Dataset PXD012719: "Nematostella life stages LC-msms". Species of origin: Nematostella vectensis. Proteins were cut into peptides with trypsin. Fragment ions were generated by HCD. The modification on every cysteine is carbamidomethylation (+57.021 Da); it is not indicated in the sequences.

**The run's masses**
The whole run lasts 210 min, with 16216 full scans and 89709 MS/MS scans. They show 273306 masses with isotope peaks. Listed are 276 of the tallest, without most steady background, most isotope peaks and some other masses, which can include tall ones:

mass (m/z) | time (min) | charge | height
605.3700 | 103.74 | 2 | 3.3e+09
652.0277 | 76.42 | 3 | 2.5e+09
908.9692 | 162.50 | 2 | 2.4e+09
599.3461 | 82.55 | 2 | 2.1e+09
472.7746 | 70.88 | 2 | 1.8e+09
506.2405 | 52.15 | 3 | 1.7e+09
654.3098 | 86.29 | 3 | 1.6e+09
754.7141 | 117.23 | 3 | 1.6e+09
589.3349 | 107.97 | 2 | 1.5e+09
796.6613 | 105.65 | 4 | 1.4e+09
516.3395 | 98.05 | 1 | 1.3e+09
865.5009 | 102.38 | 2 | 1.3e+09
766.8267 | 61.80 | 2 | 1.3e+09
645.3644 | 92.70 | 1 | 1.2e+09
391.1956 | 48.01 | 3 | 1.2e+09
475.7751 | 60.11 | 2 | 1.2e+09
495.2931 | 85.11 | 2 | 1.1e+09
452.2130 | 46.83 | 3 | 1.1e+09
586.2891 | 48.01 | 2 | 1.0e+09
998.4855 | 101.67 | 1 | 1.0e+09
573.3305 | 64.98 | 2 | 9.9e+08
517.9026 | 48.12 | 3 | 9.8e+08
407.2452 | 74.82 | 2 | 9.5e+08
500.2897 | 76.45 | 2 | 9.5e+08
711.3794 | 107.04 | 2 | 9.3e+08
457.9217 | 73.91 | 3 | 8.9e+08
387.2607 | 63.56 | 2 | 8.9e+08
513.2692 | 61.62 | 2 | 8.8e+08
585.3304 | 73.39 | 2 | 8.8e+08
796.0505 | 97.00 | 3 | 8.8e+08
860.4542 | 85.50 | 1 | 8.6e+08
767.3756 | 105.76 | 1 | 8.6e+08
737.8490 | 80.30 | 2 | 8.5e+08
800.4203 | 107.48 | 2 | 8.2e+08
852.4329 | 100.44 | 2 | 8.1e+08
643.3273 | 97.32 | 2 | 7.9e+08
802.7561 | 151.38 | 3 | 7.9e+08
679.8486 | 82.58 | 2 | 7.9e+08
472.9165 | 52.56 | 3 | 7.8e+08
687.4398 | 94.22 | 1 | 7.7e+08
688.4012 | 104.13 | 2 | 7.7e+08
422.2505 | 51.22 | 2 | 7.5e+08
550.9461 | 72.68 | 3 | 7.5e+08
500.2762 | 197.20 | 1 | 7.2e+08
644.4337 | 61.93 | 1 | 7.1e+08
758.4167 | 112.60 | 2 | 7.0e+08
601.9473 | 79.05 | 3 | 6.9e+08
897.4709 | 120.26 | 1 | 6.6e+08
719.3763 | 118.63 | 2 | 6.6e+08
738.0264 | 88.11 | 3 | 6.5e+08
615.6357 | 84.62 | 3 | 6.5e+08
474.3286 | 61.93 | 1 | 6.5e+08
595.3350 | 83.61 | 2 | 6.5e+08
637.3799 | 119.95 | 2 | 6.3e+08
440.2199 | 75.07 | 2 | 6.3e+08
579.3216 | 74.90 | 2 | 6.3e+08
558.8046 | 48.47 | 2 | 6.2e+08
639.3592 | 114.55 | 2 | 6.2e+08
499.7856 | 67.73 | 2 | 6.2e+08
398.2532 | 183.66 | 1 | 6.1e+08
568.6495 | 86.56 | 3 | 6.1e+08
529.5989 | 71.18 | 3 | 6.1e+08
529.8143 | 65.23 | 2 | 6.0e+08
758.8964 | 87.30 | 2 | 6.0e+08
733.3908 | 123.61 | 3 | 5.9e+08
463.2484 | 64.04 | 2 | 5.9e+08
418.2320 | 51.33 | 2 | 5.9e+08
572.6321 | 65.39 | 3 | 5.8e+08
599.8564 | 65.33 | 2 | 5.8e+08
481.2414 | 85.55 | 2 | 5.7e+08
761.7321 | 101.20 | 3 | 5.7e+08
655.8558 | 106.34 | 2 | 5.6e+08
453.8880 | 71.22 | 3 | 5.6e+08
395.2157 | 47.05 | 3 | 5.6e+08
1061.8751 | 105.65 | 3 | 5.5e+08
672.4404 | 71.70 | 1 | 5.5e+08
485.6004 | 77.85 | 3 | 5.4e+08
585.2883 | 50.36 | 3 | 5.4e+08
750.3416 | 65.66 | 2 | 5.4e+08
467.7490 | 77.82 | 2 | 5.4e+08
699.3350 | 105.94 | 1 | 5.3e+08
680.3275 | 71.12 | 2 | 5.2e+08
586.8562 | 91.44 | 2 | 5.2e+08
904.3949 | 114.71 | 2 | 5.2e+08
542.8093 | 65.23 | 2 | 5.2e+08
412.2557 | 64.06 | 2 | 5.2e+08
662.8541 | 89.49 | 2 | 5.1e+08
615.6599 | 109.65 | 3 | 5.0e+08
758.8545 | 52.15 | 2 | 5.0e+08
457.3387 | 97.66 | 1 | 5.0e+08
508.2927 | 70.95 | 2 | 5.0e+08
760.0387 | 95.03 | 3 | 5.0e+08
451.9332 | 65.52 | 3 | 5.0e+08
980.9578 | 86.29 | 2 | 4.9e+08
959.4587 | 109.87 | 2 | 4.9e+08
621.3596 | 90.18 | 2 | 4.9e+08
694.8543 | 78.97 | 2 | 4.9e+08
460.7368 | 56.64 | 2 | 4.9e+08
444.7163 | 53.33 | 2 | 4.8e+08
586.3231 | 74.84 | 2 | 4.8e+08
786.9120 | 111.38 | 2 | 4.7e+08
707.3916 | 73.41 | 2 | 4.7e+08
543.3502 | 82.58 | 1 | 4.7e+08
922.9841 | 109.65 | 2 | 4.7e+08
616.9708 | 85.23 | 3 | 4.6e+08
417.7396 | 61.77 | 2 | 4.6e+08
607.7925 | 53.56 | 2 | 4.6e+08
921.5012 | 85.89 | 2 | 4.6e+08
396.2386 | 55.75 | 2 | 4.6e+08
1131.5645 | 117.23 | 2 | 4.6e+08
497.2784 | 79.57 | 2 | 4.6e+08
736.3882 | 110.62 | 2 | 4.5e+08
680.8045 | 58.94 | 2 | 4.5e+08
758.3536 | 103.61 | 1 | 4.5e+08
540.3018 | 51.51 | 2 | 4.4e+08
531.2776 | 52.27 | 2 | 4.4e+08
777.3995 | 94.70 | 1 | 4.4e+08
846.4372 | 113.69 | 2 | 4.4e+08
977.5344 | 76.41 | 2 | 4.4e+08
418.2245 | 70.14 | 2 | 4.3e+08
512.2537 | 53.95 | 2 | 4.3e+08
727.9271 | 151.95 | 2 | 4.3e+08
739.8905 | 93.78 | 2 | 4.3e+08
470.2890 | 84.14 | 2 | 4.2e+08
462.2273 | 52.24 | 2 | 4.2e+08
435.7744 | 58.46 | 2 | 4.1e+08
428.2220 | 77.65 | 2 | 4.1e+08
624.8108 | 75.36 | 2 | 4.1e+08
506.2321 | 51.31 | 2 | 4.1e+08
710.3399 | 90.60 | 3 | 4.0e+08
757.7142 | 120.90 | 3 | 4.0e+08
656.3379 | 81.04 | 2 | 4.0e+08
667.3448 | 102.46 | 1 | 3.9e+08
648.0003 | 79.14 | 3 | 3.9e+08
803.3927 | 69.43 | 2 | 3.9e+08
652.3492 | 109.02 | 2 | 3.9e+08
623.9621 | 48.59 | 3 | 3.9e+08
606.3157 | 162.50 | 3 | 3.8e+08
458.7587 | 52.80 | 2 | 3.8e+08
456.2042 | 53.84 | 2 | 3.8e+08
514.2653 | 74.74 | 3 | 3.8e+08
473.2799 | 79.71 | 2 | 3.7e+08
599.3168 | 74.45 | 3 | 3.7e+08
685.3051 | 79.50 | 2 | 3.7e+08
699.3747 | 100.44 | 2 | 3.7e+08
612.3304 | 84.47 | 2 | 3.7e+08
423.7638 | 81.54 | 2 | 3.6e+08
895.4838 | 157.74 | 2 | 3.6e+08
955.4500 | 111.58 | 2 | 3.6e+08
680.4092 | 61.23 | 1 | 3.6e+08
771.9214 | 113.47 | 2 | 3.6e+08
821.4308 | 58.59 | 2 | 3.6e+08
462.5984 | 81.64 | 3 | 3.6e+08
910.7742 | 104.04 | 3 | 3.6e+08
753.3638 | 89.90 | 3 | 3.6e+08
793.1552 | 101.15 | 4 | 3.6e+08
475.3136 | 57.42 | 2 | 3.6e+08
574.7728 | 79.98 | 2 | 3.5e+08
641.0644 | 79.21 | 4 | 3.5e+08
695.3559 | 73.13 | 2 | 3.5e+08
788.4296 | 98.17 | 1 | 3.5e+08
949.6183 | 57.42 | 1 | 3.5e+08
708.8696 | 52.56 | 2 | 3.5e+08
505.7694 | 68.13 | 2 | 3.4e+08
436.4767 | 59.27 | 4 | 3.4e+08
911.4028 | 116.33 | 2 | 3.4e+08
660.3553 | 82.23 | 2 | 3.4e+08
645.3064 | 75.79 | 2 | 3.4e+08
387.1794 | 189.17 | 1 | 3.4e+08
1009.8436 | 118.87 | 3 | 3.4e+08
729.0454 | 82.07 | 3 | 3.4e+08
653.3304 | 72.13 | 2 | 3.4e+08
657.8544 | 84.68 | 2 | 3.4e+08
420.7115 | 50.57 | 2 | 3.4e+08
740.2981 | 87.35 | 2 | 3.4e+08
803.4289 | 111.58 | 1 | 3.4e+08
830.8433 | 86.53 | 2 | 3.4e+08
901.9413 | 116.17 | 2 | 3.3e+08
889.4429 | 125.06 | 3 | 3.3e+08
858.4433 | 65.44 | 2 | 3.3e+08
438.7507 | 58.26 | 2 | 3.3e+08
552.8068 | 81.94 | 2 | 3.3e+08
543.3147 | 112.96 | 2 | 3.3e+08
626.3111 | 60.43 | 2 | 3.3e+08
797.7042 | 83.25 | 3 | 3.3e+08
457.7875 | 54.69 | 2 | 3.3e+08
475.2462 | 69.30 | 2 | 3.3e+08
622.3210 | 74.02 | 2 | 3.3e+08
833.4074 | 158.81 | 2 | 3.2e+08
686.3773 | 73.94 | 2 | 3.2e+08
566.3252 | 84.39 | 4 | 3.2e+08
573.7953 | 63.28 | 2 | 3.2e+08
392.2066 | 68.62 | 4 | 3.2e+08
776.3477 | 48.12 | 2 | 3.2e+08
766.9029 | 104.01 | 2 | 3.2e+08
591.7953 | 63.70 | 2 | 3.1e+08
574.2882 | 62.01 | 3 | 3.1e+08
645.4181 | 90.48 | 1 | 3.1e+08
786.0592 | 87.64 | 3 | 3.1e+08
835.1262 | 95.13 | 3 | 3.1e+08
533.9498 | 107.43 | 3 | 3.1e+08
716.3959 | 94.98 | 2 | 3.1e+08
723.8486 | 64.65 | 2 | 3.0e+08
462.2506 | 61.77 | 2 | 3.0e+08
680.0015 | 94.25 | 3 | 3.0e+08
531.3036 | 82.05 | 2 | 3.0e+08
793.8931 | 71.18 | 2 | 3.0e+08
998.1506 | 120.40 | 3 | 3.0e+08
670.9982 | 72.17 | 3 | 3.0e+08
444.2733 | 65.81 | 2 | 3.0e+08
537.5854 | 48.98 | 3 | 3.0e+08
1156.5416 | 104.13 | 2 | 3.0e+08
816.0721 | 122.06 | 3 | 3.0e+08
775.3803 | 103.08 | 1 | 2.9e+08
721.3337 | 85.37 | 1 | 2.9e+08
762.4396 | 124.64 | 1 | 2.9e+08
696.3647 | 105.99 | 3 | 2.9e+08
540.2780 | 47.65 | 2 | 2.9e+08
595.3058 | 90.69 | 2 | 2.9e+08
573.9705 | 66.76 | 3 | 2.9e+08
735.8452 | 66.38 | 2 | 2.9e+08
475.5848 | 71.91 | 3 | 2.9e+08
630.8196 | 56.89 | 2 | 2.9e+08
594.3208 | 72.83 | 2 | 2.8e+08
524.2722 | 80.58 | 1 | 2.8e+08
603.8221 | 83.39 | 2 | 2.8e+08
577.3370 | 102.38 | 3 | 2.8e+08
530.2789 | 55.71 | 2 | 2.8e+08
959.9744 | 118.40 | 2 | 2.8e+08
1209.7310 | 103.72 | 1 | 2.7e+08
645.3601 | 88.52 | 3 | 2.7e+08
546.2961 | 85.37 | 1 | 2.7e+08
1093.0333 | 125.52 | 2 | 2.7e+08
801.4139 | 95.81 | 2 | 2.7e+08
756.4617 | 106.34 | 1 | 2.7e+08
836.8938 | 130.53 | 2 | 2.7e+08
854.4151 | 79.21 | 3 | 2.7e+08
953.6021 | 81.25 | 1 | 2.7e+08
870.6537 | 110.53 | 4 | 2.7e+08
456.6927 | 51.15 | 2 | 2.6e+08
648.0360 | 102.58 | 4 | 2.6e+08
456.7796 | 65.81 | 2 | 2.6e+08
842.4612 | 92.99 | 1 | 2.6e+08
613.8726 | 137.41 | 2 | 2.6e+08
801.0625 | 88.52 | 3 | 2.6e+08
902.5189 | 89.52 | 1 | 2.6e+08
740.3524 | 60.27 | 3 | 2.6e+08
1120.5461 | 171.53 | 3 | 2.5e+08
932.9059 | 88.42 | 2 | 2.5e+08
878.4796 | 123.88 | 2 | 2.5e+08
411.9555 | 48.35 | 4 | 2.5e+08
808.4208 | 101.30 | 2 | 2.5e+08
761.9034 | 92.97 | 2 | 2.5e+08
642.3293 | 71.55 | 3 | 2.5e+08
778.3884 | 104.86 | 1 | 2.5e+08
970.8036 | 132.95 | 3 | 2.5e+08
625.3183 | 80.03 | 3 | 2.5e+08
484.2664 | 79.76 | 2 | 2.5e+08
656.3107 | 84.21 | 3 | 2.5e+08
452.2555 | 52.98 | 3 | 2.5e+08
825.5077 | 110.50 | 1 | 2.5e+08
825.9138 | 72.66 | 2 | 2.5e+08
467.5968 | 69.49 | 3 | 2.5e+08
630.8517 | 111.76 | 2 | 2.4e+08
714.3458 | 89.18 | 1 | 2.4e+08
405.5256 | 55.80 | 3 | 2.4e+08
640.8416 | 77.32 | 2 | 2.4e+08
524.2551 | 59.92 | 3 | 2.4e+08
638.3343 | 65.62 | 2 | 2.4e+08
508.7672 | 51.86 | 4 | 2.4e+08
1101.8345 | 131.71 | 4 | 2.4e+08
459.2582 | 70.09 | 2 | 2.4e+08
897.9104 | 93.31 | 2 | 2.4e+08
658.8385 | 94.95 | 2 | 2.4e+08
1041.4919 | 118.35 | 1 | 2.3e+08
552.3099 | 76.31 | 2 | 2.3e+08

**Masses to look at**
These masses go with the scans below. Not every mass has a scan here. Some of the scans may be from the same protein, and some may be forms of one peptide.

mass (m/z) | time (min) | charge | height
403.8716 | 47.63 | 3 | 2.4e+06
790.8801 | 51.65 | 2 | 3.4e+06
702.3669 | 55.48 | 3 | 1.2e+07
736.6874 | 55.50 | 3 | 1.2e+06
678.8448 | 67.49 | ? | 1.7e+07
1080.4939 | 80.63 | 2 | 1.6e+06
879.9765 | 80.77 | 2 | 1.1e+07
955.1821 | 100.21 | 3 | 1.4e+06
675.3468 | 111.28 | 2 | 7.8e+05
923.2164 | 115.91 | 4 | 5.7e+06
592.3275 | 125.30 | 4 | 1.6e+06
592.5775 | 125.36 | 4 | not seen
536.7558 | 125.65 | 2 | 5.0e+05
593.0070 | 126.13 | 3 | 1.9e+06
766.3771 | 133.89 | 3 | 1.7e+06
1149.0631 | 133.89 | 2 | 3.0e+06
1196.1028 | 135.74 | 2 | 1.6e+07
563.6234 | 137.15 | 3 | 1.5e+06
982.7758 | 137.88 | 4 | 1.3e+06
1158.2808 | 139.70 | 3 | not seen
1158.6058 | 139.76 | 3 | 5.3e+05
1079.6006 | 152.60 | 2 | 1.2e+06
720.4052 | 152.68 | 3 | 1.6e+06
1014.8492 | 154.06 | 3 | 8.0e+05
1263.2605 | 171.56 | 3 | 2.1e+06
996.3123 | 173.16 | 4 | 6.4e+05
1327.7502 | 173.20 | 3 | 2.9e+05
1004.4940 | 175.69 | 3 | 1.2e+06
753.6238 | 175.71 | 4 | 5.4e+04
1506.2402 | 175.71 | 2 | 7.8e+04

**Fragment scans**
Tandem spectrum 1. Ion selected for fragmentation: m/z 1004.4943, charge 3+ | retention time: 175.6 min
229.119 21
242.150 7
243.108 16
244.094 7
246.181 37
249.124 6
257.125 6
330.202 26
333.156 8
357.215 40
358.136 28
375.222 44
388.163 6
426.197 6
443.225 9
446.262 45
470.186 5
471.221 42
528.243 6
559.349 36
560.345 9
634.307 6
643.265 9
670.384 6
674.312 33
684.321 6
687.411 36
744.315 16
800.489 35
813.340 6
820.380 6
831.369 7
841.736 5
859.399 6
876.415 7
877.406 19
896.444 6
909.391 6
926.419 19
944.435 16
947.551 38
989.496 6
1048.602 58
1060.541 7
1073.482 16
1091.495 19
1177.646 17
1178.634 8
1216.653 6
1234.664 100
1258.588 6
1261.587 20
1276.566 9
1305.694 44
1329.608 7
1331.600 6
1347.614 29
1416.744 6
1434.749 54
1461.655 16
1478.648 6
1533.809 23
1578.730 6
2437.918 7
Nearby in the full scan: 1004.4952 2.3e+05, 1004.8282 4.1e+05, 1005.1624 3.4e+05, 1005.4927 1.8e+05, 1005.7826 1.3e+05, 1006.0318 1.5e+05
Proposed peptide: GGQDLGDTSLFGQAMVEAGETFLQLAEVK (prob. 0.99)
From: Endophilin-A (NEMVEDRAFT_v1g194841, A7SYP4)
Ion assignments:
246.181	y2
375.222	y3
446.262	y4
559.349	y5
687.411	y6
800.489	y7
947.551	y8
1048.602	y9
1177.646	y10
1234.664	y11
1305.694	y12
1434.749	y13
1533.809	y14
243.108	b3
358.136	b4
471.221	b5
528.243	b6
643.265	b7
744.315	b8
944.435	b10
1091.495	b11
1276.566	b13
1347.614	b14
1478.648	b15
357.215	y3-H2O
670.384	y6-NH3
1216.653	y11-H2O
1416.744	y13-H2O
813.340	b9-H2O
926.419	b10-H2O
1073.482	b11-H2O
1258.588	b13-H2O
1329.608	b14-H2O
1461.655	b15-NH3
443.225	a5
229.119	int DL
242.150	int LQ
244.094	int QD
249.124	int TF
257.125	int GQA
333.156	int FGQ
388.163	int GQAM

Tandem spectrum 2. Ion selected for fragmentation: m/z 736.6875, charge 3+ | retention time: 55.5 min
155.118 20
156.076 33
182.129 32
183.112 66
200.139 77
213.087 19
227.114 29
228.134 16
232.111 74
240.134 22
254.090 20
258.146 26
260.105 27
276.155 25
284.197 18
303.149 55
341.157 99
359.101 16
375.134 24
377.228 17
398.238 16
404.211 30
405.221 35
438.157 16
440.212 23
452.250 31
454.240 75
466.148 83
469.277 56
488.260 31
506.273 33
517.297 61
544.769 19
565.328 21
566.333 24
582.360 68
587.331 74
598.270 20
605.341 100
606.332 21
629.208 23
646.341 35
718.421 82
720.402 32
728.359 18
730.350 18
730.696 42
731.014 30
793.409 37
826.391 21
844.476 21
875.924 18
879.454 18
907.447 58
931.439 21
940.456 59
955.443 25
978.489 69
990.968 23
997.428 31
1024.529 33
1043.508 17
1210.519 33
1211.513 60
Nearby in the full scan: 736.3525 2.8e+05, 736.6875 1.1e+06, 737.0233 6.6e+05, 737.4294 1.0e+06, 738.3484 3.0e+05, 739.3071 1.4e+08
Proposed peptide: QVTEKEQEEQANFELQEK selected as M+1 (prob. 0.85)
From: Band 7 domain-containing protein (NEMVEDRAFT_v1g231988, A7RM36)
Ion assignments:
276.155	y2
404.211	y3
517.297	y4
646.341	y5
793.409	y6
907.447	y7
978.489	y8
228.134	b2
258.146	y2-H2O
544.769	y9-H2O++
440.212	b4-H2O
826.391	b7-NH3
955.443	b8-NH3
200.139	a2
730.350	precursor-H2O+++

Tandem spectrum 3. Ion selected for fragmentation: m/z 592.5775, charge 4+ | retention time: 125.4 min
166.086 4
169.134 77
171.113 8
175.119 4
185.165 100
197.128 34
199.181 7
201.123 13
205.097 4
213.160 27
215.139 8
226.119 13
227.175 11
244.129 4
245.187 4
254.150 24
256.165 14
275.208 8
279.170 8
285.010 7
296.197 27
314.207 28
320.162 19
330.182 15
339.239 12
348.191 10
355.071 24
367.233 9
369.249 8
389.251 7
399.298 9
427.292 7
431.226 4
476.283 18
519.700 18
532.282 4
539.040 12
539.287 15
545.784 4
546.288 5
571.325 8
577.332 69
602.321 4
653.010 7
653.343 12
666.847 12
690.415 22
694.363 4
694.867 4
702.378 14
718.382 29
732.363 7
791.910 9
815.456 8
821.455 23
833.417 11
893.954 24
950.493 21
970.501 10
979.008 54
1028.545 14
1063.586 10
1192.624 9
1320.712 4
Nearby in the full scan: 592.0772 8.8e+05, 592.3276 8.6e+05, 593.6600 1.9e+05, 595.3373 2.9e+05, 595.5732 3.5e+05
Proposed peptide: VIPVGLGFFDKELEMITSNKK selected as M+2 (prob. 0.99)
From: VWFA domain-containing protein (NEMVEDRAFT_v1g207953, A7S7E3)
Ion assignments:
275.208	y2
389.251	y3
476.283	y4
577.332	y5
690.415	y6
821.455	y7
950.493	y8
1063.586	y9
1192.624	y10
1320.712	y11
718.382	y12++
791.910	y13++
893.954	y15++
979.008	y17++
653.010	y17+++
1028.545	y18++
539.040	y19++++
213.160	b2
970.501	y17-NH3++
185.165	a2
169.134	int PV-CO
171.113	int GL
197.128	int PV
205.097	int GF
215.139	int IT
244.129	int DK
254.150	int PVG
367.233	int IPVG
431.226	int TSNK
571.325	int PVGLGF
539.287	y19++++ isotope
653.343	y17+++ isotope

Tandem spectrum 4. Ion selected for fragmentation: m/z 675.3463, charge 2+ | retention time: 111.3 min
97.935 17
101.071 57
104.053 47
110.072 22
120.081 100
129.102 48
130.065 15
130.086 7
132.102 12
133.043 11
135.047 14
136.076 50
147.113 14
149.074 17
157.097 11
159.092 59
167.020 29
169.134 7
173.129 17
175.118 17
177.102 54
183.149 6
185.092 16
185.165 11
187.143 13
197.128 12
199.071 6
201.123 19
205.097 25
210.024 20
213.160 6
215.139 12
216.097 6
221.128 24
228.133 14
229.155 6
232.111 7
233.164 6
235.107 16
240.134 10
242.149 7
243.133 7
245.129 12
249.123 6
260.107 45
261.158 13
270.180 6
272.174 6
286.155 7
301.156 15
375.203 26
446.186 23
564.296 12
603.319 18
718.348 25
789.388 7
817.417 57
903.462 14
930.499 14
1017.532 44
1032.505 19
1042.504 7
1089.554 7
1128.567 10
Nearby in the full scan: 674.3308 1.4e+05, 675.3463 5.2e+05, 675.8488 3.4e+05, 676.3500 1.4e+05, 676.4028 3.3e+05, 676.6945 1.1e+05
Proposed peptide: GFQSLVDREWI (prob. 0.99)
From: Myotubularin phosphatase domain-containing protein (NEMVEDRAFT_v1g173464, A7SR96)
Ion assignments:
132.102	y1
603.319	y4
718.348	y5
817.417	y6
930.499	y7
1017.532	y8
205.097	b2
903.462	b8
1032.505	b9
1128.567	y9-NH3
564.296	y9-H2O++
177.102	a2
101.071	immonium Q
120.081	immonium F
159.092	immonium W

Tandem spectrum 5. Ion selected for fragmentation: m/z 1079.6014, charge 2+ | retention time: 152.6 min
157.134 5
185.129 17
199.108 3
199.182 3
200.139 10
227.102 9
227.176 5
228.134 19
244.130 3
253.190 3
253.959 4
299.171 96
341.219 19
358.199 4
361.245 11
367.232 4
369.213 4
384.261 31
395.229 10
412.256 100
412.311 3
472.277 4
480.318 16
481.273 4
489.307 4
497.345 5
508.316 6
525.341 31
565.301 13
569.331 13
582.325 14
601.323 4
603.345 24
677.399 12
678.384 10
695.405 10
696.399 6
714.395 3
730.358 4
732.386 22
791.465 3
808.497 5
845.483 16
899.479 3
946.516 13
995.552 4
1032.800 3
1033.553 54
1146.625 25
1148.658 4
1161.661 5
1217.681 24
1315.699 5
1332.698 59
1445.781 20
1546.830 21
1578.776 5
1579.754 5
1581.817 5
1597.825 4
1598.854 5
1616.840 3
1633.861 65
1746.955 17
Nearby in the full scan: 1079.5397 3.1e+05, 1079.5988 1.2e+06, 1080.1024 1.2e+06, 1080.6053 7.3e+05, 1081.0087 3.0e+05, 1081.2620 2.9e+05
Proposed peptide: ALNLISTIDALSTLENQTLK (prob. 0.99)
From: Myotubularin phosphatase domain-containing protein (NEMVEDRAFT_v1g173464, A7SR96)
Ion assignments:
361.245	y3
489.307	y4
603.345	y5
732.386	y6
845.483	y7
946.516	y8
1033.553	y9
1146.625	y10
1217.681	y11
1332.698	y12
1445.781	y13
1546.830	y14
1633.861	y15
1746.955	y16
185.129	b2
299.171	b3
412.256	b4
525.341	b5
472.277	y4-NH3
565.301	y10-NH3++
714.395	y13-H2O++
1616.840	y15-NH3
395.229	b4-NH3
508.316	b5-NH3
695.405	b7-H2O
696.399	b7-NH3
808.497	b8-H2O
995.552	b10-NH3
157.134	a2
384.261	a4
497.345	a5
199.182	int LI-CO
200.139	int LN-CO
227.176	int LI
228.134	int LN
341.219	int LNL

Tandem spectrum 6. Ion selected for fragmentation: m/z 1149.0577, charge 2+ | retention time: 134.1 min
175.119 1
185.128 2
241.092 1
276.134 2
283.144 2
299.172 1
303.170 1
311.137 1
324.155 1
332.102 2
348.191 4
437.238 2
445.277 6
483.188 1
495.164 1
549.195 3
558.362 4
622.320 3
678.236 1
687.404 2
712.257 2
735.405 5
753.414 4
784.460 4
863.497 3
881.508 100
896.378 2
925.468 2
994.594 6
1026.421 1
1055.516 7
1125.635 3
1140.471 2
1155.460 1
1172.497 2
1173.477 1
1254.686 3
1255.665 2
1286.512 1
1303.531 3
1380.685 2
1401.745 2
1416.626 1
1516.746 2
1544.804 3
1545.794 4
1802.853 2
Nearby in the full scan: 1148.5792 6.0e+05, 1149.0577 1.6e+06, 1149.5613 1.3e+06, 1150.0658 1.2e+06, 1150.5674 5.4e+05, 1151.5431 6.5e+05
Proposed peptide: ALYFGDNDFEMIPPEIGQLK (prob. 0.99)
From: Disease resistance R13L4/SHOC-2-like LRR domain-containing protein (NEMVEDRAFT_v1g173264, A7SQP8)
Ion assignments:
445.277	y4
558.362	y5
687.404	y6
784.460	y7
881.508	y8
994.594	y9
1125.635	y10
1254.686	y11
1401.745	y12
1802.853	y16
185.128	b2
348.191	b3
896.378	b8
1172.497	b10
1303.531	b11
1416.626	b12
863.497	y8-H2O
1026.421	b9-NH3
1155.460	b10-NH3
1286.512	b11-NH3
283.144	int YF-CO
299.172	int IGQ
311.137	int YF
324.155	int PPE
437.238	int IPPE
483.188	int YFGD
622.320	int PPEIGQ

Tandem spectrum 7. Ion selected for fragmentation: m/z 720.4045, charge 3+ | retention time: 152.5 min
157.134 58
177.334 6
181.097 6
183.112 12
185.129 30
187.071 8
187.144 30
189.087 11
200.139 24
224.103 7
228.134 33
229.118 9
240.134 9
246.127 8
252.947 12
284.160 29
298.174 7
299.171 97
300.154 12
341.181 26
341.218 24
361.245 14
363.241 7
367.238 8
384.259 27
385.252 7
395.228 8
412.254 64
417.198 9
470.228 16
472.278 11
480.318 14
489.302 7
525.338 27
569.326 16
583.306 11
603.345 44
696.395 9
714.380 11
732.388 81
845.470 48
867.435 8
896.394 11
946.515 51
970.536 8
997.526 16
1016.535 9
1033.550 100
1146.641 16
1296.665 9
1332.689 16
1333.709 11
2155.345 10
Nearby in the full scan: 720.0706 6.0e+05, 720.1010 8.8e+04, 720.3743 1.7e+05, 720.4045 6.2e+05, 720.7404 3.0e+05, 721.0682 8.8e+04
Proposed peptide: ALNLISTIDALSTLENQTLK selected as M+1 (prob. 0.99)
From: Myotubularin phosphatase domain-containing protein (NEMVEDRAFT_v1g173464, A7SR96)
Ion assignments:
361.245	y3
489.302	y4
603.345	y5
732.388	y6
845.470	y7
946.515	y8
1033.550	y9
1146.641	y10
1332.689	y12
185.129	b2
299.171	b3
412.254	b4
525.338	b5
472.278	y4-NH3
714.380	y6-H2O
395.228	b4-NH3
696.395	b7-NH3
157.134	a2
384.259	a4
187.071	int DA
189.087	int ST
200.139	int LN-CO
228.134	int LN
229.118	int ID
300.154	int IDA
341.218	int LNL
417.198	int STID

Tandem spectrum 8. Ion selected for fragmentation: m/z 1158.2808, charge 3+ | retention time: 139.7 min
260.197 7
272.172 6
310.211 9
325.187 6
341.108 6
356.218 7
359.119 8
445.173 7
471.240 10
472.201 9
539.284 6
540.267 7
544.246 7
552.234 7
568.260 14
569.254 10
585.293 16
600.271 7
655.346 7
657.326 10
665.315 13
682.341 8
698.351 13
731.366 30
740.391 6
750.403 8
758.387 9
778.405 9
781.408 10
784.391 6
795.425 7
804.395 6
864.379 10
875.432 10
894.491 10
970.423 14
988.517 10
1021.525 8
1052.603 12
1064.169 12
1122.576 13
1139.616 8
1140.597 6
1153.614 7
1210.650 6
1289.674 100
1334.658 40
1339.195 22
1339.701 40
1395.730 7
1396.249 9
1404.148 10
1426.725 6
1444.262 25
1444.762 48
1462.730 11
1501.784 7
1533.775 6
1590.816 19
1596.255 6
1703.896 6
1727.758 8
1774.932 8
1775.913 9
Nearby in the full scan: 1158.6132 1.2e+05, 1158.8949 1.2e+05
Proposed peptide: IIEDNPIVPTMDVLFAIGAKPDTPTSTFNNIK selected as M+1 (prob. 0.90)
From: VWFA domain-containing protein (NEMVEDRAFT_v1g207953, A7S7E3)
Ion assignments:
260.197	y2
1021.525	y9
1122.576	y10
1334.658	y12
1533.775	y14
1590.816	y15
1703.896	y16
1774.932	y17
1289.674	y24++
1339.195	y25++
1395.730	y26++
1444.262	y27++
356.218	b3
471.240	b4
585.293	b5
682.341	b6
795.425	b7
894.491	b8
1444.762	y13-H2O
758.387	y14-H2O++
568.260	b5-NH3
665.315	b6-NH3
778.405	b7-NH3
310.211	int PIV
325.187	int NPI
341.108	int EDN-H2O
359.119	int EDN
445.173	int PTMD
472.201	int IEDN
544.246	int PTMDV
657.326	int PTMDVL
1339.701	y25++ isotope

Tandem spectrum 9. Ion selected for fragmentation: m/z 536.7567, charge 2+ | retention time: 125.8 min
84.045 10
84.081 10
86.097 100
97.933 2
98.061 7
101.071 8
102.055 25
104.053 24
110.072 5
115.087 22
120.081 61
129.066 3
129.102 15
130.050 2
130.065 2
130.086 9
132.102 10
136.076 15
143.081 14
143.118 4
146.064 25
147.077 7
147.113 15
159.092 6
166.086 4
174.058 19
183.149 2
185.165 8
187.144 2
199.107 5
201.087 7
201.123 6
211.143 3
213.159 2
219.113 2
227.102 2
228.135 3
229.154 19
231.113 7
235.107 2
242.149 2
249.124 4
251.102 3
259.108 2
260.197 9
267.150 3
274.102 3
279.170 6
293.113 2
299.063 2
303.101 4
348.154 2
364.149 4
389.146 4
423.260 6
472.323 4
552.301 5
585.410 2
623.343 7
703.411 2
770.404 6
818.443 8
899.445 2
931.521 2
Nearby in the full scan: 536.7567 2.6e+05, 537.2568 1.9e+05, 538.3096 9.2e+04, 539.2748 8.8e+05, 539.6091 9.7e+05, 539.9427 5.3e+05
Proposed peptide: [Acetyl]-MEFAEYIK (prob. 0.99)
From: Myotubularin phosphatase domain-containing protein (NEMVEDRAFT_v1g173464, A7SR96)
Ion assignments:
147.113	y1
260.197	y2
423.260	y3
552.301	y4
623.343	y5
770.404	y6
899.445	y7
174.058	b1
303.101	b2
129.102	y1-H2O
130.086	y1-NH3
146.064	a1
201.087	int AE
219.113	int FA
293.113	int EY
348.154	int EFA
364.149	int AEY
84.045	immonium E-H2O
84.081	immonium K-NH3
86.097	immonium L/I
102.055	immonium E
104.053	immonium M
120.081	immonium F
136.076	immonium Y

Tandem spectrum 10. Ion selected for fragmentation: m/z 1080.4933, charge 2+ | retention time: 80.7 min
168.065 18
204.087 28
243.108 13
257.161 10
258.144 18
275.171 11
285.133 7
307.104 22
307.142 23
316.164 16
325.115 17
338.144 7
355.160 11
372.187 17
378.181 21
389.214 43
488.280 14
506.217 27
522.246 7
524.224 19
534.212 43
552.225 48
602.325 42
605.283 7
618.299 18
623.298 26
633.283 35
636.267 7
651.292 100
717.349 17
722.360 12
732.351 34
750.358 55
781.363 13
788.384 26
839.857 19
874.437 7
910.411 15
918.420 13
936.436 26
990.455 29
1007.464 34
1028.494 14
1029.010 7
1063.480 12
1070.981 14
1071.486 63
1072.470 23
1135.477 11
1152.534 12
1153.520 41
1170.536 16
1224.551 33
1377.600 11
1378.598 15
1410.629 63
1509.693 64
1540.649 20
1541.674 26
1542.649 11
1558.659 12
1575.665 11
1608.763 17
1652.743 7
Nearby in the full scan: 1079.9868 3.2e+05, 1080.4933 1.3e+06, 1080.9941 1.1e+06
Proposed peptide: EGPMHVVWAYSDADNVNQK (prob. 0.99)
From: DOMON domain-containing protein (NEMVEDRAFT_v1g233092, A7SEN3)
Ion assignments:
275.171	y2
389.214	y3
488.280	y4
602.325	y5
717.349	y6
788.384	y7
990.455	y9
1153.520	y10
1224.551	y11
1410.629	y12
1509.693	y13
1608.763	y14
552.225	b5
651.292	b6
750.358	b7
936.436	b8
1007.464	b9
1170.536	b10
1558.659	b14
257.161	y2-H2O
258.144	y2-NH3
372.187	y3-NH3
534.212	b5-H2O
633.283	b6-H2O
732.351	b7-H2O
918.420	b8-H2O
1152.534	b10-H2O
1540.649	b14-H2O
524.224	a5
623.298	a6
722.360	a7
1071.486	precursor-H2O++
243.108	int NQ

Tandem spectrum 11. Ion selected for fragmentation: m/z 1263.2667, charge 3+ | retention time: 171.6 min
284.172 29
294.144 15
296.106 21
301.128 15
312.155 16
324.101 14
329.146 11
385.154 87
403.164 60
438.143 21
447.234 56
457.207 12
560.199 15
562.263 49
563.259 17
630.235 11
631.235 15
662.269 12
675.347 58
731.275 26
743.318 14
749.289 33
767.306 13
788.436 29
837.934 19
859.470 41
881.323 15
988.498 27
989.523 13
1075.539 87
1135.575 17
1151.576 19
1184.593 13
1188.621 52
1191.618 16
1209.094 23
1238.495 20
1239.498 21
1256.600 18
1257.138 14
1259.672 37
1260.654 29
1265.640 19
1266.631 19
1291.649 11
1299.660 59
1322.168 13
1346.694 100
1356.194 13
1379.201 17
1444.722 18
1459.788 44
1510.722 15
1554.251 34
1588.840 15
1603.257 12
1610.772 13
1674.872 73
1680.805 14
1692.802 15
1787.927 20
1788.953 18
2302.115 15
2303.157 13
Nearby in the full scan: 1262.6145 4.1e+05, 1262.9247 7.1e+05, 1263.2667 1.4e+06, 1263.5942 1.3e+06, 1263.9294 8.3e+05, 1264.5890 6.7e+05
Proposed peptide: ELCYNSMMNLLDGEAEQISQLSALSEAILDYHK selected as M+2 (prob. 0.99)
From: Endophilin-A (NEMVEDRAFT_v1g194841, A7SYP4)
Ion assignments:
284.172	y2
447.234	y3
562.263	y4
675.347	y5
788.436	y6
859.470	y7
988.498	y8
1075.539	y9
1188.621	y10
1259.672	y11
1346.694	y12
1459.788	y13
1674.872	y15
837.934	y15++
1787.927	y16
2302.115	y21
1151.576	y21++
1209.094	y22++
1265.640	y23++
1322.168	y24++
1379.201	y25++
1444.722	y26++
1610.772	y29++
403.164	b3
767.306	b6
1257.138	y23-NH3++
385.154	b3-H2O
662.269	b5-H2O
749.289	b6-H2O
881.323	b7-NH3
1238.495	b10-H2O
1239.498	b10-NH3
1256.600	precursor-H2O+++
296.106	int CY-CO
301.128	int YH
324.101	int CY
329.146	int AEQ
438.143	int CYN

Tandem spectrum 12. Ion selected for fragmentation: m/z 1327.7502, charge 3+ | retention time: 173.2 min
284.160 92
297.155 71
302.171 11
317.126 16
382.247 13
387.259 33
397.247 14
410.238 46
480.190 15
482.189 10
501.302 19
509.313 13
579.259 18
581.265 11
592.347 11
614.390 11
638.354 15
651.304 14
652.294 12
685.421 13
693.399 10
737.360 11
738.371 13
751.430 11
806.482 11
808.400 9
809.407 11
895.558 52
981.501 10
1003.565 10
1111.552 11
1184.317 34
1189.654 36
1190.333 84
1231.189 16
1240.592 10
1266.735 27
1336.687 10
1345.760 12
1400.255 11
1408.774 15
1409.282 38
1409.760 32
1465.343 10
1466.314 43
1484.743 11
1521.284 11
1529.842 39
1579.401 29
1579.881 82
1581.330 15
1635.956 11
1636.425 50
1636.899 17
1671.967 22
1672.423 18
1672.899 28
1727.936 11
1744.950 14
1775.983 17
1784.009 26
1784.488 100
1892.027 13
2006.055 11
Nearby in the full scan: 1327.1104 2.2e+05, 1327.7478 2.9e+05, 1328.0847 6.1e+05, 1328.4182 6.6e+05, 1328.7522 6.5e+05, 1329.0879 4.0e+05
Proposed peptide: ITSLPQAIVELQNLETLILFNNHIEELPIALGSLPK (prob. 0.90)
From: Disease resistance R13L4/SHOC-2-like LRR domain-containing protein (NEMVEDRAFT_v1g173264, A7SQP8)
Ion assignments:
501.302	y5
614.390	y6
685.421	y7
895.558	y9
1266.735	y12
1744.950	y16
1892.027	y17
1231.189	y22++
1408.774	y25++
1465.343	y26++
1529.842	y27++
1579.401	y28++
1784.009	y32++
302.171	b3
1727.936	y16-NH3
1400.255	y25-NH3++
284.160	b3-H2O
397.247	b4-H2O
693.399	b7-H2O
806.482	b8-H2O
297.155	int PQA
410.238	int LPQA
638.354	int PQAIVE
1409.282	y25++ isotope

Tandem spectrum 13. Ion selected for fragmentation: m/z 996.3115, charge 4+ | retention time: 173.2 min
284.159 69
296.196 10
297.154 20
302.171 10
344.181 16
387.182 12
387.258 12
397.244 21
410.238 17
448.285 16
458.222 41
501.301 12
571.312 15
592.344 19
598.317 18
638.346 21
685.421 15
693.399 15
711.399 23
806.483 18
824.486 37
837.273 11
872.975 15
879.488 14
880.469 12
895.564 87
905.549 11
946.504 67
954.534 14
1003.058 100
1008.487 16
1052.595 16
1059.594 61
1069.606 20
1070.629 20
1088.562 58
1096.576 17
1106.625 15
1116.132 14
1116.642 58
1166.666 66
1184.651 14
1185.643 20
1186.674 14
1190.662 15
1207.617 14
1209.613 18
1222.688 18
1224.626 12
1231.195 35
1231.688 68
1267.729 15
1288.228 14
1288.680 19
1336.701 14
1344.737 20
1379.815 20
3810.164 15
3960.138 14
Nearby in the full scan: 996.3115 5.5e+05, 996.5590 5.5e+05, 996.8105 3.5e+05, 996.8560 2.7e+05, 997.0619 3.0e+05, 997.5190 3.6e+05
Proposed peptide: ITSLPQAIVELQNLETLILFNNHIEELPIALGSLPK selected as M+1 (prob. 0.75); alternatively ITSLPQAIVELQN[Deamidated]LETLILFNNHIEELPIALGSLPK (prob. 0.10); alternatively ITSLPQAIVELQ[Deamidated]NLETLILFNNHIEELPIALGSLPK (prob. 0.05)
From: Disease resistance R13L4/SHOC-2-like LRR domain-containing protein (NEMVEDRAFT_v1g173264, A7SQP8)
Ion assignments for the first candidate:
501.301	y5
685.421	y7
895.564	y9
448.285	y9++
1379.815	y13
872.975	y16++
946.504	y17++
1003.058	y18++
1059.594	y19++
1116.132	y20++
1166.666	y21++
1231.195	y22++
1344.737	y24++
302.171	b3
711.399	b7
824.486	b8
1052.595	b10
1222.688	y22-NH3++
284.159	b3-H2O
397.244	b4-H2O
693.399	b7-H2O
806.483	b8-H2O
905.549	b9-H2O
297.154	int PQA
344.181	int LET
410.238	int LPQA
458.222	int NLET
638.346	int PQAIVE
1116.642	y20++ isotope
1231.688	y22++ isotope

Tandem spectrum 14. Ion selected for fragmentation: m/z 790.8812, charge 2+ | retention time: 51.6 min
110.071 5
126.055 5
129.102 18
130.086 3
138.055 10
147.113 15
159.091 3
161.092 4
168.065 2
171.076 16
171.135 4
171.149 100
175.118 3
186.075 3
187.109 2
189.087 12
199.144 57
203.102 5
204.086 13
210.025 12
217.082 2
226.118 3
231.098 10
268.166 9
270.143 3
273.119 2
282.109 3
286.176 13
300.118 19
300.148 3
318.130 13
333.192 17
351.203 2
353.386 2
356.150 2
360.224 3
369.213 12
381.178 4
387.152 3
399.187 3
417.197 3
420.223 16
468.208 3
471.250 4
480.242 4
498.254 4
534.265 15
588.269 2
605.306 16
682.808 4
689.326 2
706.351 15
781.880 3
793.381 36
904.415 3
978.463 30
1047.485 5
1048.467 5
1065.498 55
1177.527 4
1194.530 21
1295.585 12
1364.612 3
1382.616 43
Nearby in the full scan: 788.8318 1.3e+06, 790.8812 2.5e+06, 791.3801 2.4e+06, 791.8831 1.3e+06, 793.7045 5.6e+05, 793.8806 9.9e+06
Proposed peptide: VVSTESGQSTANSWK (prob. 0.99)
From: Small monomeric GTPase (NEMVEDRAFT_v1g236736, A7RY50)
Ion assignments:
147.113	y1
333.192	y2
420.223	y3
534.265	y4
605.306	y5
706.351	y6
793.381	y7
978.463	y9
1065.498	y10
1194.530	y11
1295.585	y12
1382.616	y13
199.144	b2
286.176	b3
1047.485	b11
129.102	y1-H2O
130.086	y1-NH3
689.326	y6-NH3
904.415	y8-NH3
1048.467	y10-NH3
1364.612	y13-H2O
682.808	y13-H2O++
268.166	b3-H2O
369.213	b4-H2O
498.254	b5-H2O
171.149	a2
781.880	precursor-H2O++
161.092	int ST-CO
171.076	int ST-H2O
187.109	int VS
189.087	int ST
203.102	int TE-CO
217.082	int ES
231.098	int TE
273.119	int SGQ
300.118	int STE-H2O
318.130	int STE
417.197	int VSTE
159.091	immonium W

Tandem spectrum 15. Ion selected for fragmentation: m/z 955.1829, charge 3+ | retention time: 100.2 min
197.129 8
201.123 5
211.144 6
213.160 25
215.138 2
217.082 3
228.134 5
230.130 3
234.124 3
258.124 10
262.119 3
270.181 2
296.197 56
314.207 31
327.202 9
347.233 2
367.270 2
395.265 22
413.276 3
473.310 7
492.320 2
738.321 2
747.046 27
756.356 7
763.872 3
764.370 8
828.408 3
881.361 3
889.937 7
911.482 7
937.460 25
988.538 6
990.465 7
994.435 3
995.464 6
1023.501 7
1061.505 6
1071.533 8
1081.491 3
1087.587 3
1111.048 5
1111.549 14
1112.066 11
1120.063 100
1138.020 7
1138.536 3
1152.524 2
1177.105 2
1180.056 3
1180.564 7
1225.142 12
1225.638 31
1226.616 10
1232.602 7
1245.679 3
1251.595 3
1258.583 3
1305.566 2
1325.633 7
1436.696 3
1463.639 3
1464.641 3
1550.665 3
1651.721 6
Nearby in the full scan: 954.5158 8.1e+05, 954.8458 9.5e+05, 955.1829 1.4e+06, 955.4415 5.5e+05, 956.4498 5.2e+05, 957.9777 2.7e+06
Proposed peptide: VITVPIPPDANEQELSAVASNKDNVIK selected as M+2 (prob. 0.90)
From: VWFA domain-containing protein (NEMVEDRAFT_v1g207953, A7S7E3)
Ion assignments:
473.310	y4
988.538	y9
1245.679	y12
1071.533	y20++
1120.063	y21++
1225.142	y23++
213.160	b2
314.207	b3
413.276	b4
1111.048	y21-H2O++
1111.549	y21-NH3++
296.197	b3-H2O
395.265	b4-H2O
492.320	b5-H2O
197.129	int VP
201.123	int TV
211.144	int PI
215.138	int IT
327.202	int NVI
1225.638	y23++ isotope

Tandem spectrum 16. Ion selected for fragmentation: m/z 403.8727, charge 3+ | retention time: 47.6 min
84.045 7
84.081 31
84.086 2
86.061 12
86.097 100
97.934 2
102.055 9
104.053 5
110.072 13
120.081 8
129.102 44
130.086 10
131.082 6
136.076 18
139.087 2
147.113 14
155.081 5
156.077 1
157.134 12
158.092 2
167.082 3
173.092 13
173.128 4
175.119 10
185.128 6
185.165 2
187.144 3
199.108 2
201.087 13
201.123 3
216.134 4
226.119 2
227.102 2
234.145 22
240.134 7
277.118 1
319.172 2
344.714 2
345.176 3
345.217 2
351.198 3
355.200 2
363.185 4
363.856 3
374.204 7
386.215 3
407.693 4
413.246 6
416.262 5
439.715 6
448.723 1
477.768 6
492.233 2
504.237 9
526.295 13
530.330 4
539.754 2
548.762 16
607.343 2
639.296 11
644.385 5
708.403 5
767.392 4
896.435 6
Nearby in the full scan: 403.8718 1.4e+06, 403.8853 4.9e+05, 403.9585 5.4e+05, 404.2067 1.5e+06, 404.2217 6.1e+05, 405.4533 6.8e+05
Proposed peptide: IAEEKFEESK (prob. 0.99)
From: Endophilin-A (NEMVEDRAFT_v1g194841, A7SYP4)
Ion assignments:
147.113	y1
234.145	y2
363.185	y3
492.233	y4
639.296	y5
767.392	y6
896.435	y7
448.723	y7++
548.762	y9++
185.128	b2
129.102	y1-H2O
130.086	y1-NH3
216.134	y2-H2O
345.176	y3-H2O
173.092	y3-H2O++
439.715	y7-H2O++
504.237	y8-H2O++
539.754	y9-H2O++
157.134	a2
201.087	int AE
277.118	int FE
84.045	immonium E-H2O
84.081	immonium K-NH3
86.097	immonium L/I
102.055	immonium E
120.081	immonium F

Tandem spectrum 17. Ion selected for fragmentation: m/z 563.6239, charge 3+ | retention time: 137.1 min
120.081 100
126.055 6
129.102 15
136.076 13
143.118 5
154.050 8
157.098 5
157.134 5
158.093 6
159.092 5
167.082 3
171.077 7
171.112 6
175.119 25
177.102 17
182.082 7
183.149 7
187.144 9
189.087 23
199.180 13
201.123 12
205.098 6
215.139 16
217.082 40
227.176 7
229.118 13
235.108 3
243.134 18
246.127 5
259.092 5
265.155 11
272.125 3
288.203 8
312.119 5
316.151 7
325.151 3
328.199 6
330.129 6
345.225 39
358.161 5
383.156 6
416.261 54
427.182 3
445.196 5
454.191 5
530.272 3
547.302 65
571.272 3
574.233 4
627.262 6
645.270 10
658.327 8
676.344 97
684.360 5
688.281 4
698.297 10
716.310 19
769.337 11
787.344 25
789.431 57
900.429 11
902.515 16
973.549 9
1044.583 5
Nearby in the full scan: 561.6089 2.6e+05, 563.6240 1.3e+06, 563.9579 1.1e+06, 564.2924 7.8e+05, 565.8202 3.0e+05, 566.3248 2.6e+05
Proposed peptide: SEVEEAAALLEMAGIR (prob. 0.99)
From: VWFA domain-containing protein (NEMVEDRAFT_v1g207953, A7S7E3)
Ion assignments:
175.119	y1
288.203	y2
345.225	y3
416.261	y4
547.302	y5
676.344	y6
789.431	y7
902.515	y8
973.549	y9
1044.583	y10
217.082	b2
316.151	b3
445.196	b4
574.233	b5
645.270	b6
716.310	b7
787.344	b8
900.429	b9
158.093	y1-NH3
328.199	y3-NH3
530.272	y5-NH3
658.327	y6-H2O
427.182	b4-H2O
627.262	b6-H2O
698.297	b7-H2O
769.337	b8-H2O
189.087	a2
143.118	int GI-CO
171.112	int GI
199.180	int LL-CO
201.123	int EV-CO
215.139	int LE-CO
227.176	int LL
229.118	int EV
243.134	int LE
259.092	int EE
272.125	int EAA
312.119	int EEA-H2O
330.129	int EEA
358.161	int EVE

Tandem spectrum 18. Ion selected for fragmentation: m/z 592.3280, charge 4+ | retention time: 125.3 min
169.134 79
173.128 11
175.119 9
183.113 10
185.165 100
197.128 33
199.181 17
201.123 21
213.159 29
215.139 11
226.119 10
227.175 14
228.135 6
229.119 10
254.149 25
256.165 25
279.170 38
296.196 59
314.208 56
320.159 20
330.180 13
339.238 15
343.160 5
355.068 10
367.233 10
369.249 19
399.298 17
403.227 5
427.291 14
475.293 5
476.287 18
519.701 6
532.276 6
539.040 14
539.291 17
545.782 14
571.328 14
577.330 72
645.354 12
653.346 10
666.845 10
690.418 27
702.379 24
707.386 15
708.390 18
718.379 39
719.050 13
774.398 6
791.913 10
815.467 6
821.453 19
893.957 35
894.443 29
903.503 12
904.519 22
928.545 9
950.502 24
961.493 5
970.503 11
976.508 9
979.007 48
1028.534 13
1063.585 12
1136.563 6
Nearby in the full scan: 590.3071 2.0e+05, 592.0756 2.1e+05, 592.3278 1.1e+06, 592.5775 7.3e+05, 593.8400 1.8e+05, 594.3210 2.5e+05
Proposed peptide: VIPVGLGFFDKELEMITSNKK selected as M+1 (prob. 0.99)
From: VWFA domain-containing protein (NEMVEDRAFT_v1g207953, A7S7E3)
Ion assignments:
476.287	y4
577.330	y5
690.418	y6
821.453	y7
950.502	y8
1063.585	y9
718.379	y12++
791.913	y13++
893.957	y15++
979.007	y17++
1028.534	y18++
539.040	y19++++
213.159	b2
708.390	b13++
970.503	y17-NH3++
185.165	a2
228.135	int GLG
254.149	int PVG
330.180	int SNK
367.233	int IPVG
571.328	int PVGLGF
539.291	y19++++ isotope

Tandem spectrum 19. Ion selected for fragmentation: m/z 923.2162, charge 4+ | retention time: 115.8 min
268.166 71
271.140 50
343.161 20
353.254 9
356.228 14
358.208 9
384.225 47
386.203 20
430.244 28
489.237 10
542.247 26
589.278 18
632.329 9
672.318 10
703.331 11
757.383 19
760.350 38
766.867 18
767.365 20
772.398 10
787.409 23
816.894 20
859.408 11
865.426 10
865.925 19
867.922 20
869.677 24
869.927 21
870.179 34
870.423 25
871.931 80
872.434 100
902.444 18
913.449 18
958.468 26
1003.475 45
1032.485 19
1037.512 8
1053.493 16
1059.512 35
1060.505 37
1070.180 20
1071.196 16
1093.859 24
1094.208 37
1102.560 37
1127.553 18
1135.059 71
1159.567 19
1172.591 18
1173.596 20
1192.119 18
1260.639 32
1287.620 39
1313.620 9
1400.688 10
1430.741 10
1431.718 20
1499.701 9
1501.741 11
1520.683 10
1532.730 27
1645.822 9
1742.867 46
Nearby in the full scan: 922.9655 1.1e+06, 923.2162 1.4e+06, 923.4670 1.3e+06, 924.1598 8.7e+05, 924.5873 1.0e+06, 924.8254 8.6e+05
Proposed peptide: VIPVALGDATDHAELDNLTPITDDVVTDNKDWPK selected as M+2 (prob. 0.85); alternatively VIPVALGDATDHAELDN[Deamidated]LTPITDDVVTDNKDWPK selected as M+1 (prob. 0.05)
From: VWFA domain-containing protein (NEMVEDRAFT_v1g207953, A7S7E3)
Ion assignments for the first candidate:
430.244	y3
787.409	y6
902.444	y7
1003.475	y8
1102.560	y9
1532.730	y13
766.867	y13++
1645.822	y14
1742.867	y15
871.931	y15++
1032.485	y28+++
1070.180	y29+++
1093.859	y30+++
869.677	y32++++
1260.639	b13
913.449	y16-H2O++
1499.701	b29-NH3++
268.166	int PVA
343.161	int LDN
542.247	int PITDD
767.365	y13++ isotope
869.927	y32++++ isotope
870.179	y32++++ 2nd isotope
870.423	y32++++ 3rd isotope
872.434	y15++ isotope

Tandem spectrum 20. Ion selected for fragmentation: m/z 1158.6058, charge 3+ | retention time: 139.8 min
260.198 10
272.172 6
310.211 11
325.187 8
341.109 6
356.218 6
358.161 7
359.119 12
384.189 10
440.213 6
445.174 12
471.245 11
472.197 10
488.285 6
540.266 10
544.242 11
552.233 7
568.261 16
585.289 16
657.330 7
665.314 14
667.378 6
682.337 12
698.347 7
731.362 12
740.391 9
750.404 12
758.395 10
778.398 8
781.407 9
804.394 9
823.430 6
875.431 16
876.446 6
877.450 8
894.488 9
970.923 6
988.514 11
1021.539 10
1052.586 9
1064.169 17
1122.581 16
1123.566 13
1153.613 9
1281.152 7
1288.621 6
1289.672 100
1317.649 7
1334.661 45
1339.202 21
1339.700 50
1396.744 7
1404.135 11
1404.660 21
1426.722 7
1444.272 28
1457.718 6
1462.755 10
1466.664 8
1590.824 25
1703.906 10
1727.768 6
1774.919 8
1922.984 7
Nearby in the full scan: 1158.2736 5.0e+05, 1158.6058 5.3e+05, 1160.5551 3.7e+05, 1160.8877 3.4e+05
Proposed peptide: IIEDNPIVPTMDVLFAIGAKPDTPTSTFNNIK selected as M+2 (prob. 0.99)
From: VWFA domain-containing protein (NEMVEDRAFT_v1g207953, A7S7E3)
Ion assignments:
260.198	y2
488.285	y4
823.430	y7
1021.539	y9
1122.581	y10
1334.661	y12
1462.755	y13
1590.824	y15
1703.906	y16
1774.919	y17
1289.672	y24++
1339.202	y25++
1444.272	y27++
356.218	b3
471.245	b4
585.289	b5
682.337	b6
894.488	b8
1317.649	y12-NH3
758.395	y14-H2O++
1281.152	y24-NH3++
568.261	b5-NH3
665.314	b6-NH3
778.398	b7-NH3
310.211	int PIV
325.187	int NPI
341.109	int EDN-H2O
358.161	int IED
359.119	int EDN
440.213	int DNPI
445.174	int PTMD
544.242	int PTMDV
657.330	int PTMDVL
1339.700	y25++ isotope

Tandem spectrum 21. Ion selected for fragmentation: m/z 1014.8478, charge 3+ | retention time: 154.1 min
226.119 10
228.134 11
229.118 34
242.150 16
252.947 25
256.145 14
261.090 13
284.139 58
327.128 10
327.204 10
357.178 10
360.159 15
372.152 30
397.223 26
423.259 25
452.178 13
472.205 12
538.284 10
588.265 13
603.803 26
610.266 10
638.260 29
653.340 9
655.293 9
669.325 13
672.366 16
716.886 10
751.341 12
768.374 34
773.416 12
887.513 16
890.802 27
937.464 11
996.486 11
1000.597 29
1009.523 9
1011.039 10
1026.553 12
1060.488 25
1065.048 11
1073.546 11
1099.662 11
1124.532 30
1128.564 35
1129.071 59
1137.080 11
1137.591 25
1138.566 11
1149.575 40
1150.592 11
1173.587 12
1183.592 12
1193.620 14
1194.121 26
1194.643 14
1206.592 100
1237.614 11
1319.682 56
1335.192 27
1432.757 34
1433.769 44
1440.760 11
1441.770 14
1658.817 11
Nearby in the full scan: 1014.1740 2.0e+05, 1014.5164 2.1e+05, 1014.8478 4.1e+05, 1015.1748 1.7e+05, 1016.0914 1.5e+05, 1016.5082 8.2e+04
Proposed peptide: AEGNPWIQQLDDQIILGPFHVMDYIK selected as M+2 (prob. 0.95)
From: Disease resistance R13L4/SHOC-2-like LRR domain-containing protein (NEMVEDRAFT_v1g173264, A7SQP8)
Ion assignments:
423.259	y3
538.284	y4
669.325	y5
1149.575	y9
1206.592	y10
603.803	y10++
1319.682	y11
1432.757	y12
716.886	y12++
773.416	y13++
1193.620	y20++
1335.192	y22++
372.152	b4
655.293	b6
768.374	b7
1137.591	b10
1137.080	b20++
452.178	b5-NH3
638.260	b6-NH3
751.341	b7-NH3
1128.564	b20-NH3++
229.118	int LD
242.150	int IQ
256.145	int PW-CO
284.139	int PW
357.178	int QLD
397.223	int PWI
472.205	int QLDD
653.340	int PWIQQ
1129.071	b20-NH3++ isotope
1194.121	y20++ isotope
1433.769	y12 isotope

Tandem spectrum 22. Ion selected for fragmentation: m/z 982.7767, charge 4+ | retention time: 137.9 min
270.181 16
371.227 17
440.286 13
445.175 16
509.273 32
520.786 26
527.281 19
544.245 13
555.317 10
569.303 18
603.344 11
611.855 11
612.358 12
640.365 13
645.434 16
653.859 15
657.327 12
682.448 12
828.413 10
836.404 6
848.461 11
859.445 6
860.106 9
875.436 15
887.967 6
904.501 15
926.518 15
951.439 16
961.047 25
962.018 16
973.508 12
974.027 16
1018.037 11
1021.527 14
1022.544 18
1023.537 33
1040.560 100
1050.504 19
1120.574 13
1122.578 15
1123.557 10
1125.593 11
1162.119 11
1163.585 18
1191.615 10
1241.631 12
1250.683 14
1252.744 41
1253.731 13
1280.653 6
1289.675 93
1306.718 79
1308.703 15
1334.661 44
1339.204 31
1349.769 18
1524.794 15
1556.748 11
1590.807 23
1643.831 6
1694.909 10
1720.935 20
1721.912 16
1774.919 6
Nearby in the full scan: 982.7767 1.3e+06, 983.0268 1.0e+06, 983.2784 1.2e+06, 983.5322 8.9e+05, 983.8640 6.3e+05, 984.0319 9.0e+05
Proposed peptide: VIDKIIEDNPIVPTMDVLFAIGAKPDTPTSTFNNIK selected as M+1 (prob. 0.90)
From: VWFA domain-containing protein (NEMVEDRAFT_v1g207953, A7S7E3)
Ion assignments:
1021.527	y9
1122.578	y10
1334.661	y12
1590.807	y15
1774.919	y17
887.967	y17++
1018.037	y19++
1289.675	y24++
860.106	y24+++
1339.204	y25++
682.448	b6
926.518	b8
1040.560	b9
520.786	b9++
569.303	b10++
1250.683	b11
1349.769	b12
1280.653	y24-H2O++
1022.544	b9-H2O
1023.537	b9-NH3
1120.574	b10-NH3
445.175	int PTMD
544.245	int PTMDV
657.327	int PTMDVL

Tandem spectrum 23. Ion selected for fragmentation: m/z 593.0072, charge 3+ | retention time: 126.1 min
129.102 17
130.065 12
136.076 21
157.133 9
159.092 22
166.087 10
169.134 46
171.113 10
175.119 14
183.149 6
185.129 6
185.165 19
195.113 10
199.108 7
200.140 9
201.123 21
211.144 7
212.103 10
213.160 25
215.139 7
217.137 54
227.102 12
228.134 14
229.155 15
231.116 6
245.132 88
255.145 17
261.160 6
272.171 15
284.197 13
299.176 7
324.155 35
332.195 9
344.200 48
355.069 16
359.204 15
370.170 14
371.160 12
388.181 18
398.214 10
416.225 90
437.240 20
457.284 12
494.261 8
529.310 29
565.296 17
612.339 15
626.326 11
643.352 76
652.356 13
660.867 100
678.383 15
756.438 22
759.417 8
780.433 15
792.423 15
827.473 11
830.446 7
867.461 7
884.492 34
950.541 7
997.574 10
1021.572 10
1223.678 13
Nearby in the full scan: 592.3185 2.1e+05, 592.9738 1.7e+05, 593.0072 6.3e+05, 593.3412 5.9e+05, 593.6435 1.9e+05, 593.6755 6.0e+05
Proposed peptide: LMVLPPELGALNLGSPR (prob. 0.99)
From: Disease resistance R13L4/SHOC-2-like LRR domain-containing protein (NEMVEDRAFT_v1g173264, A7SQP8)
Ion assignments:
175.119	y1
272.171	y2
359.204	y3
416.225	y4
529.310	y5
643.352	y6
756.438	y7
827.473	y8
884.492	y9
997.574	y10
1223.678	y12
612.339	y12++
660.867	y13++
245.132	b2
344.200	b3
457.284	b4
780.433	b7
950.541	b9
1021.572	b10
255.145	y2-NH3
398.214	y4-H2O
626.326	y6-NH3
867.461	y9-NH3
652.356	y13-NH3++
217.137	a2
157.133	int AL-CO
171.113	int LG
183.149	int LP-CO
185.129	int AL
185.165	int VL-CO
195.113	int PP
199.108	int PE-CO
200.140	int LN-CO
211.144	int LP
213.160	int VL
227.102	int PE
228.134	int LN
231.116	int MV
324.155	int PPE
437.240	int LPPE
494.261	int PPELG
565.296	int PPELGA

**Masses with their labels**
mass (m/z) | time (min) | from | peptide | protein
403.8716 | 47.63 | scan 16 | IAEEKFEESK | Endophilin-A (A7SYP4)
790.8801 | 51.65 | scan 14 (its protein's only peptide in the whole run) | VVSTESGQSTANSWK | Small monomeric GTPase (A7RY50) (rests on one peptide)
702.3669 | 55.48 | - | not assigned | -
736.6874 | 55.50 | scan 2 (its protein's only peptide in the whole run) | QVTEKEQEEQANFELQEK selected as M+1 | Band 7 domain-containing protein (A7RM36) (rests on one peptide)
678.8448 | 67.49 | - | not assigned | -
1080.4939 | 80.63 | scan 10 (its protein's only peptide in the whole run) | EGPMHVVWAYSDADNVNQK | DOMON domain-containing protein (A7SEN3) (rests on one peptide)
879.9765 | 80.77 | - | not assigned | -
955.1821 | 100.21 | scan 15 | VITVPIPPDANEQELSAVASNKDNVIK selected as M+2 | VWFA domain-containing protein (A7S7E3)
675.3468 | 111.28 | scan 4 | GFQSLVDREWI | Myotubularin phosphatase domain-containing protein (A7SR96)
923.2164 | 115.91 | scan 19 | VIPVALGDATDHAELDNLTPITDDVVTDNKDWPK selected as M+2 | VWFA domain-containing protein (A7S7E3)
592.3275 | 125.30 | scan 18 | VIPVGLGFFDKELEMITSNKK selected as M+1 | VWFA domain-containing protein (A7S7E3)
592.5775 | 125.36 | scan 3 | VIPVGLGFFDKELEMITSNKK selected as M+2 | VWFA domain-containing protein (A7S7E3)
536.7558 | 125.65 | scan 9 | [Acetyl]-MEFAEYIK | Myotubularin phosphatase domain-containing protein (A7SR96)
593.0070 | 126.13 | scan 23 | LMVLPPELGALNLGSPR | Disease resistance R13L4/SHOC-2-like LRR domain-containing protein (A7SQP8)
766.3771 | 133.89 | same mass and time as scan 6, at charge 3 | ALYFGDNDFEMIPPEIGQLK | Disease resistance R13L4/SHOC-2-like LRR domain-containing protein (A7SQP8)
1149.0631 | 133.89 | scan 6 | ALYFGDNDFEMIPPEIGQLK | Disease resistance R13L4/SHOC-2-like LRR domain-containing protein (A7SQP8)
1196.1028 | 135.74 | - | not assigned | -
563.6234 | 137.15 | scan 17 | SEVEEAAALLEMAGIR | VWFA domain-containing protein (A7S7E3)
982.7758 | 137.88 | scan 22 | VIDKIIEDNPIVPTMDVLFAIGAKPDTPTSTFNNIK selected as M+1 | VWFA domain-containing protein (A7S7E3)
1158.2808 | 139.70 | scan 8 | IIEDNPIVPTMDVLFAIGAKPDTPTSTFNNIK selected as M+1 | VWFA domain-containing protein (A7S7E3)
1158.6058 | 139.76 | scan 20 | IIEDNPIVPTMDVLFAIGAKPDTPTSTFNNIK selected as M+2 | VWFA domain-containing protein (A7S7E3)
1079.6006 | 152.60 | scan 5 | ALNLISTIDALSTLENQTLK | Myotubularin phosphatase domain-containing protein (A7SR96)
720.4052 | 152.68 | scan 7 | ALNLISTIDALSTLENQTLK selected as M+1 | Myotubularin phosphatase domain-containing protein (A7SR96)
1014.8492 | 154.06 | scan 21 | AEGNPWIQQLDDQIILGPFHVMDYIK selected as M+2 | Disease resistance R13L4/SHOC-2-like LRR domain-containing protein (A7SQP8)
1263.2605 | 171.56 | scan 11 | ELCYNSMMNLLDGEAEQISQLSALSEAILDYHK selected as M+2 | Endophilin-A (A7SYP4)
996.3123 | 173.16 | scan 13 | ITSLPQAIVELQNLETLILFNNHIEELPIALGSLPK selected as M+1 (uncertain) | Disease resistance R13L4/SHOC-2-like LRR domain-containing protein (A7SQP8)
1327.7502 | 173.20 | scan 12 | ITSLPQAIVELQNLETLILFNNHIEELPIALGSLPK | Disease resistance R13L4/SHOC-2-like LRR domain-containing protein (A7SQP8)
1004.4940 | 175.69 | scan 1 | GGQDLGDTSLFGQAMVEAGETFLQLAEVK | Endophilin-A (A7SYP4)
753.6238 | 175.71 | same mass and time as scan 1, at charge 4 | GGQDLGDTSLFGQAMVEAGETFLQLAEVK | Endophilin-A (A7SYP4)
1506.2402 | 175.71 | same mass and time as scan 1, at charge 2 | GGQDLGDTSLFGQAMVEAGETFLQLAEVK | Endophilin-A (A7SYP4)

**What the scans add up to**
- Scans 1, 11 and 16: 3 peptides of Endophilin-A (NEMVEDRAFT_v1g194841, A7SYP4). These scans cover residues 100-128 and 185-227 of its 348 residues.
- Scans 3, 8, 15, 17, 18, 19, 20 and 22: 6 peptides of VWFA domain-containing protein (NEMVEDRAFT_v1g207953, A7S7E3). These scans cover residues 7149-7182, 7686-7722, 8476-8502 and 8516-8551 of its 8745 residues.
- Scans 4, 5, 7 and 9: 3 peptides of Myotubularin phosphatase domain-containing protein (NEMVEDRAFT_v1g173464, A7SR96). These scans cover residues 1-8, 89-108 and 362-372 of its 564 residues.
- Scans 6, 12, 13, 21 and 23: 4 peptides of Disease resistance R13L4/SHOC-2-like LRR domain-containing protein (NEMVEDRAFT_v1g173264, A7SQP8). These scans cover residues 52-87, 138-157, 192-208 and 213-238 of its 272 residues.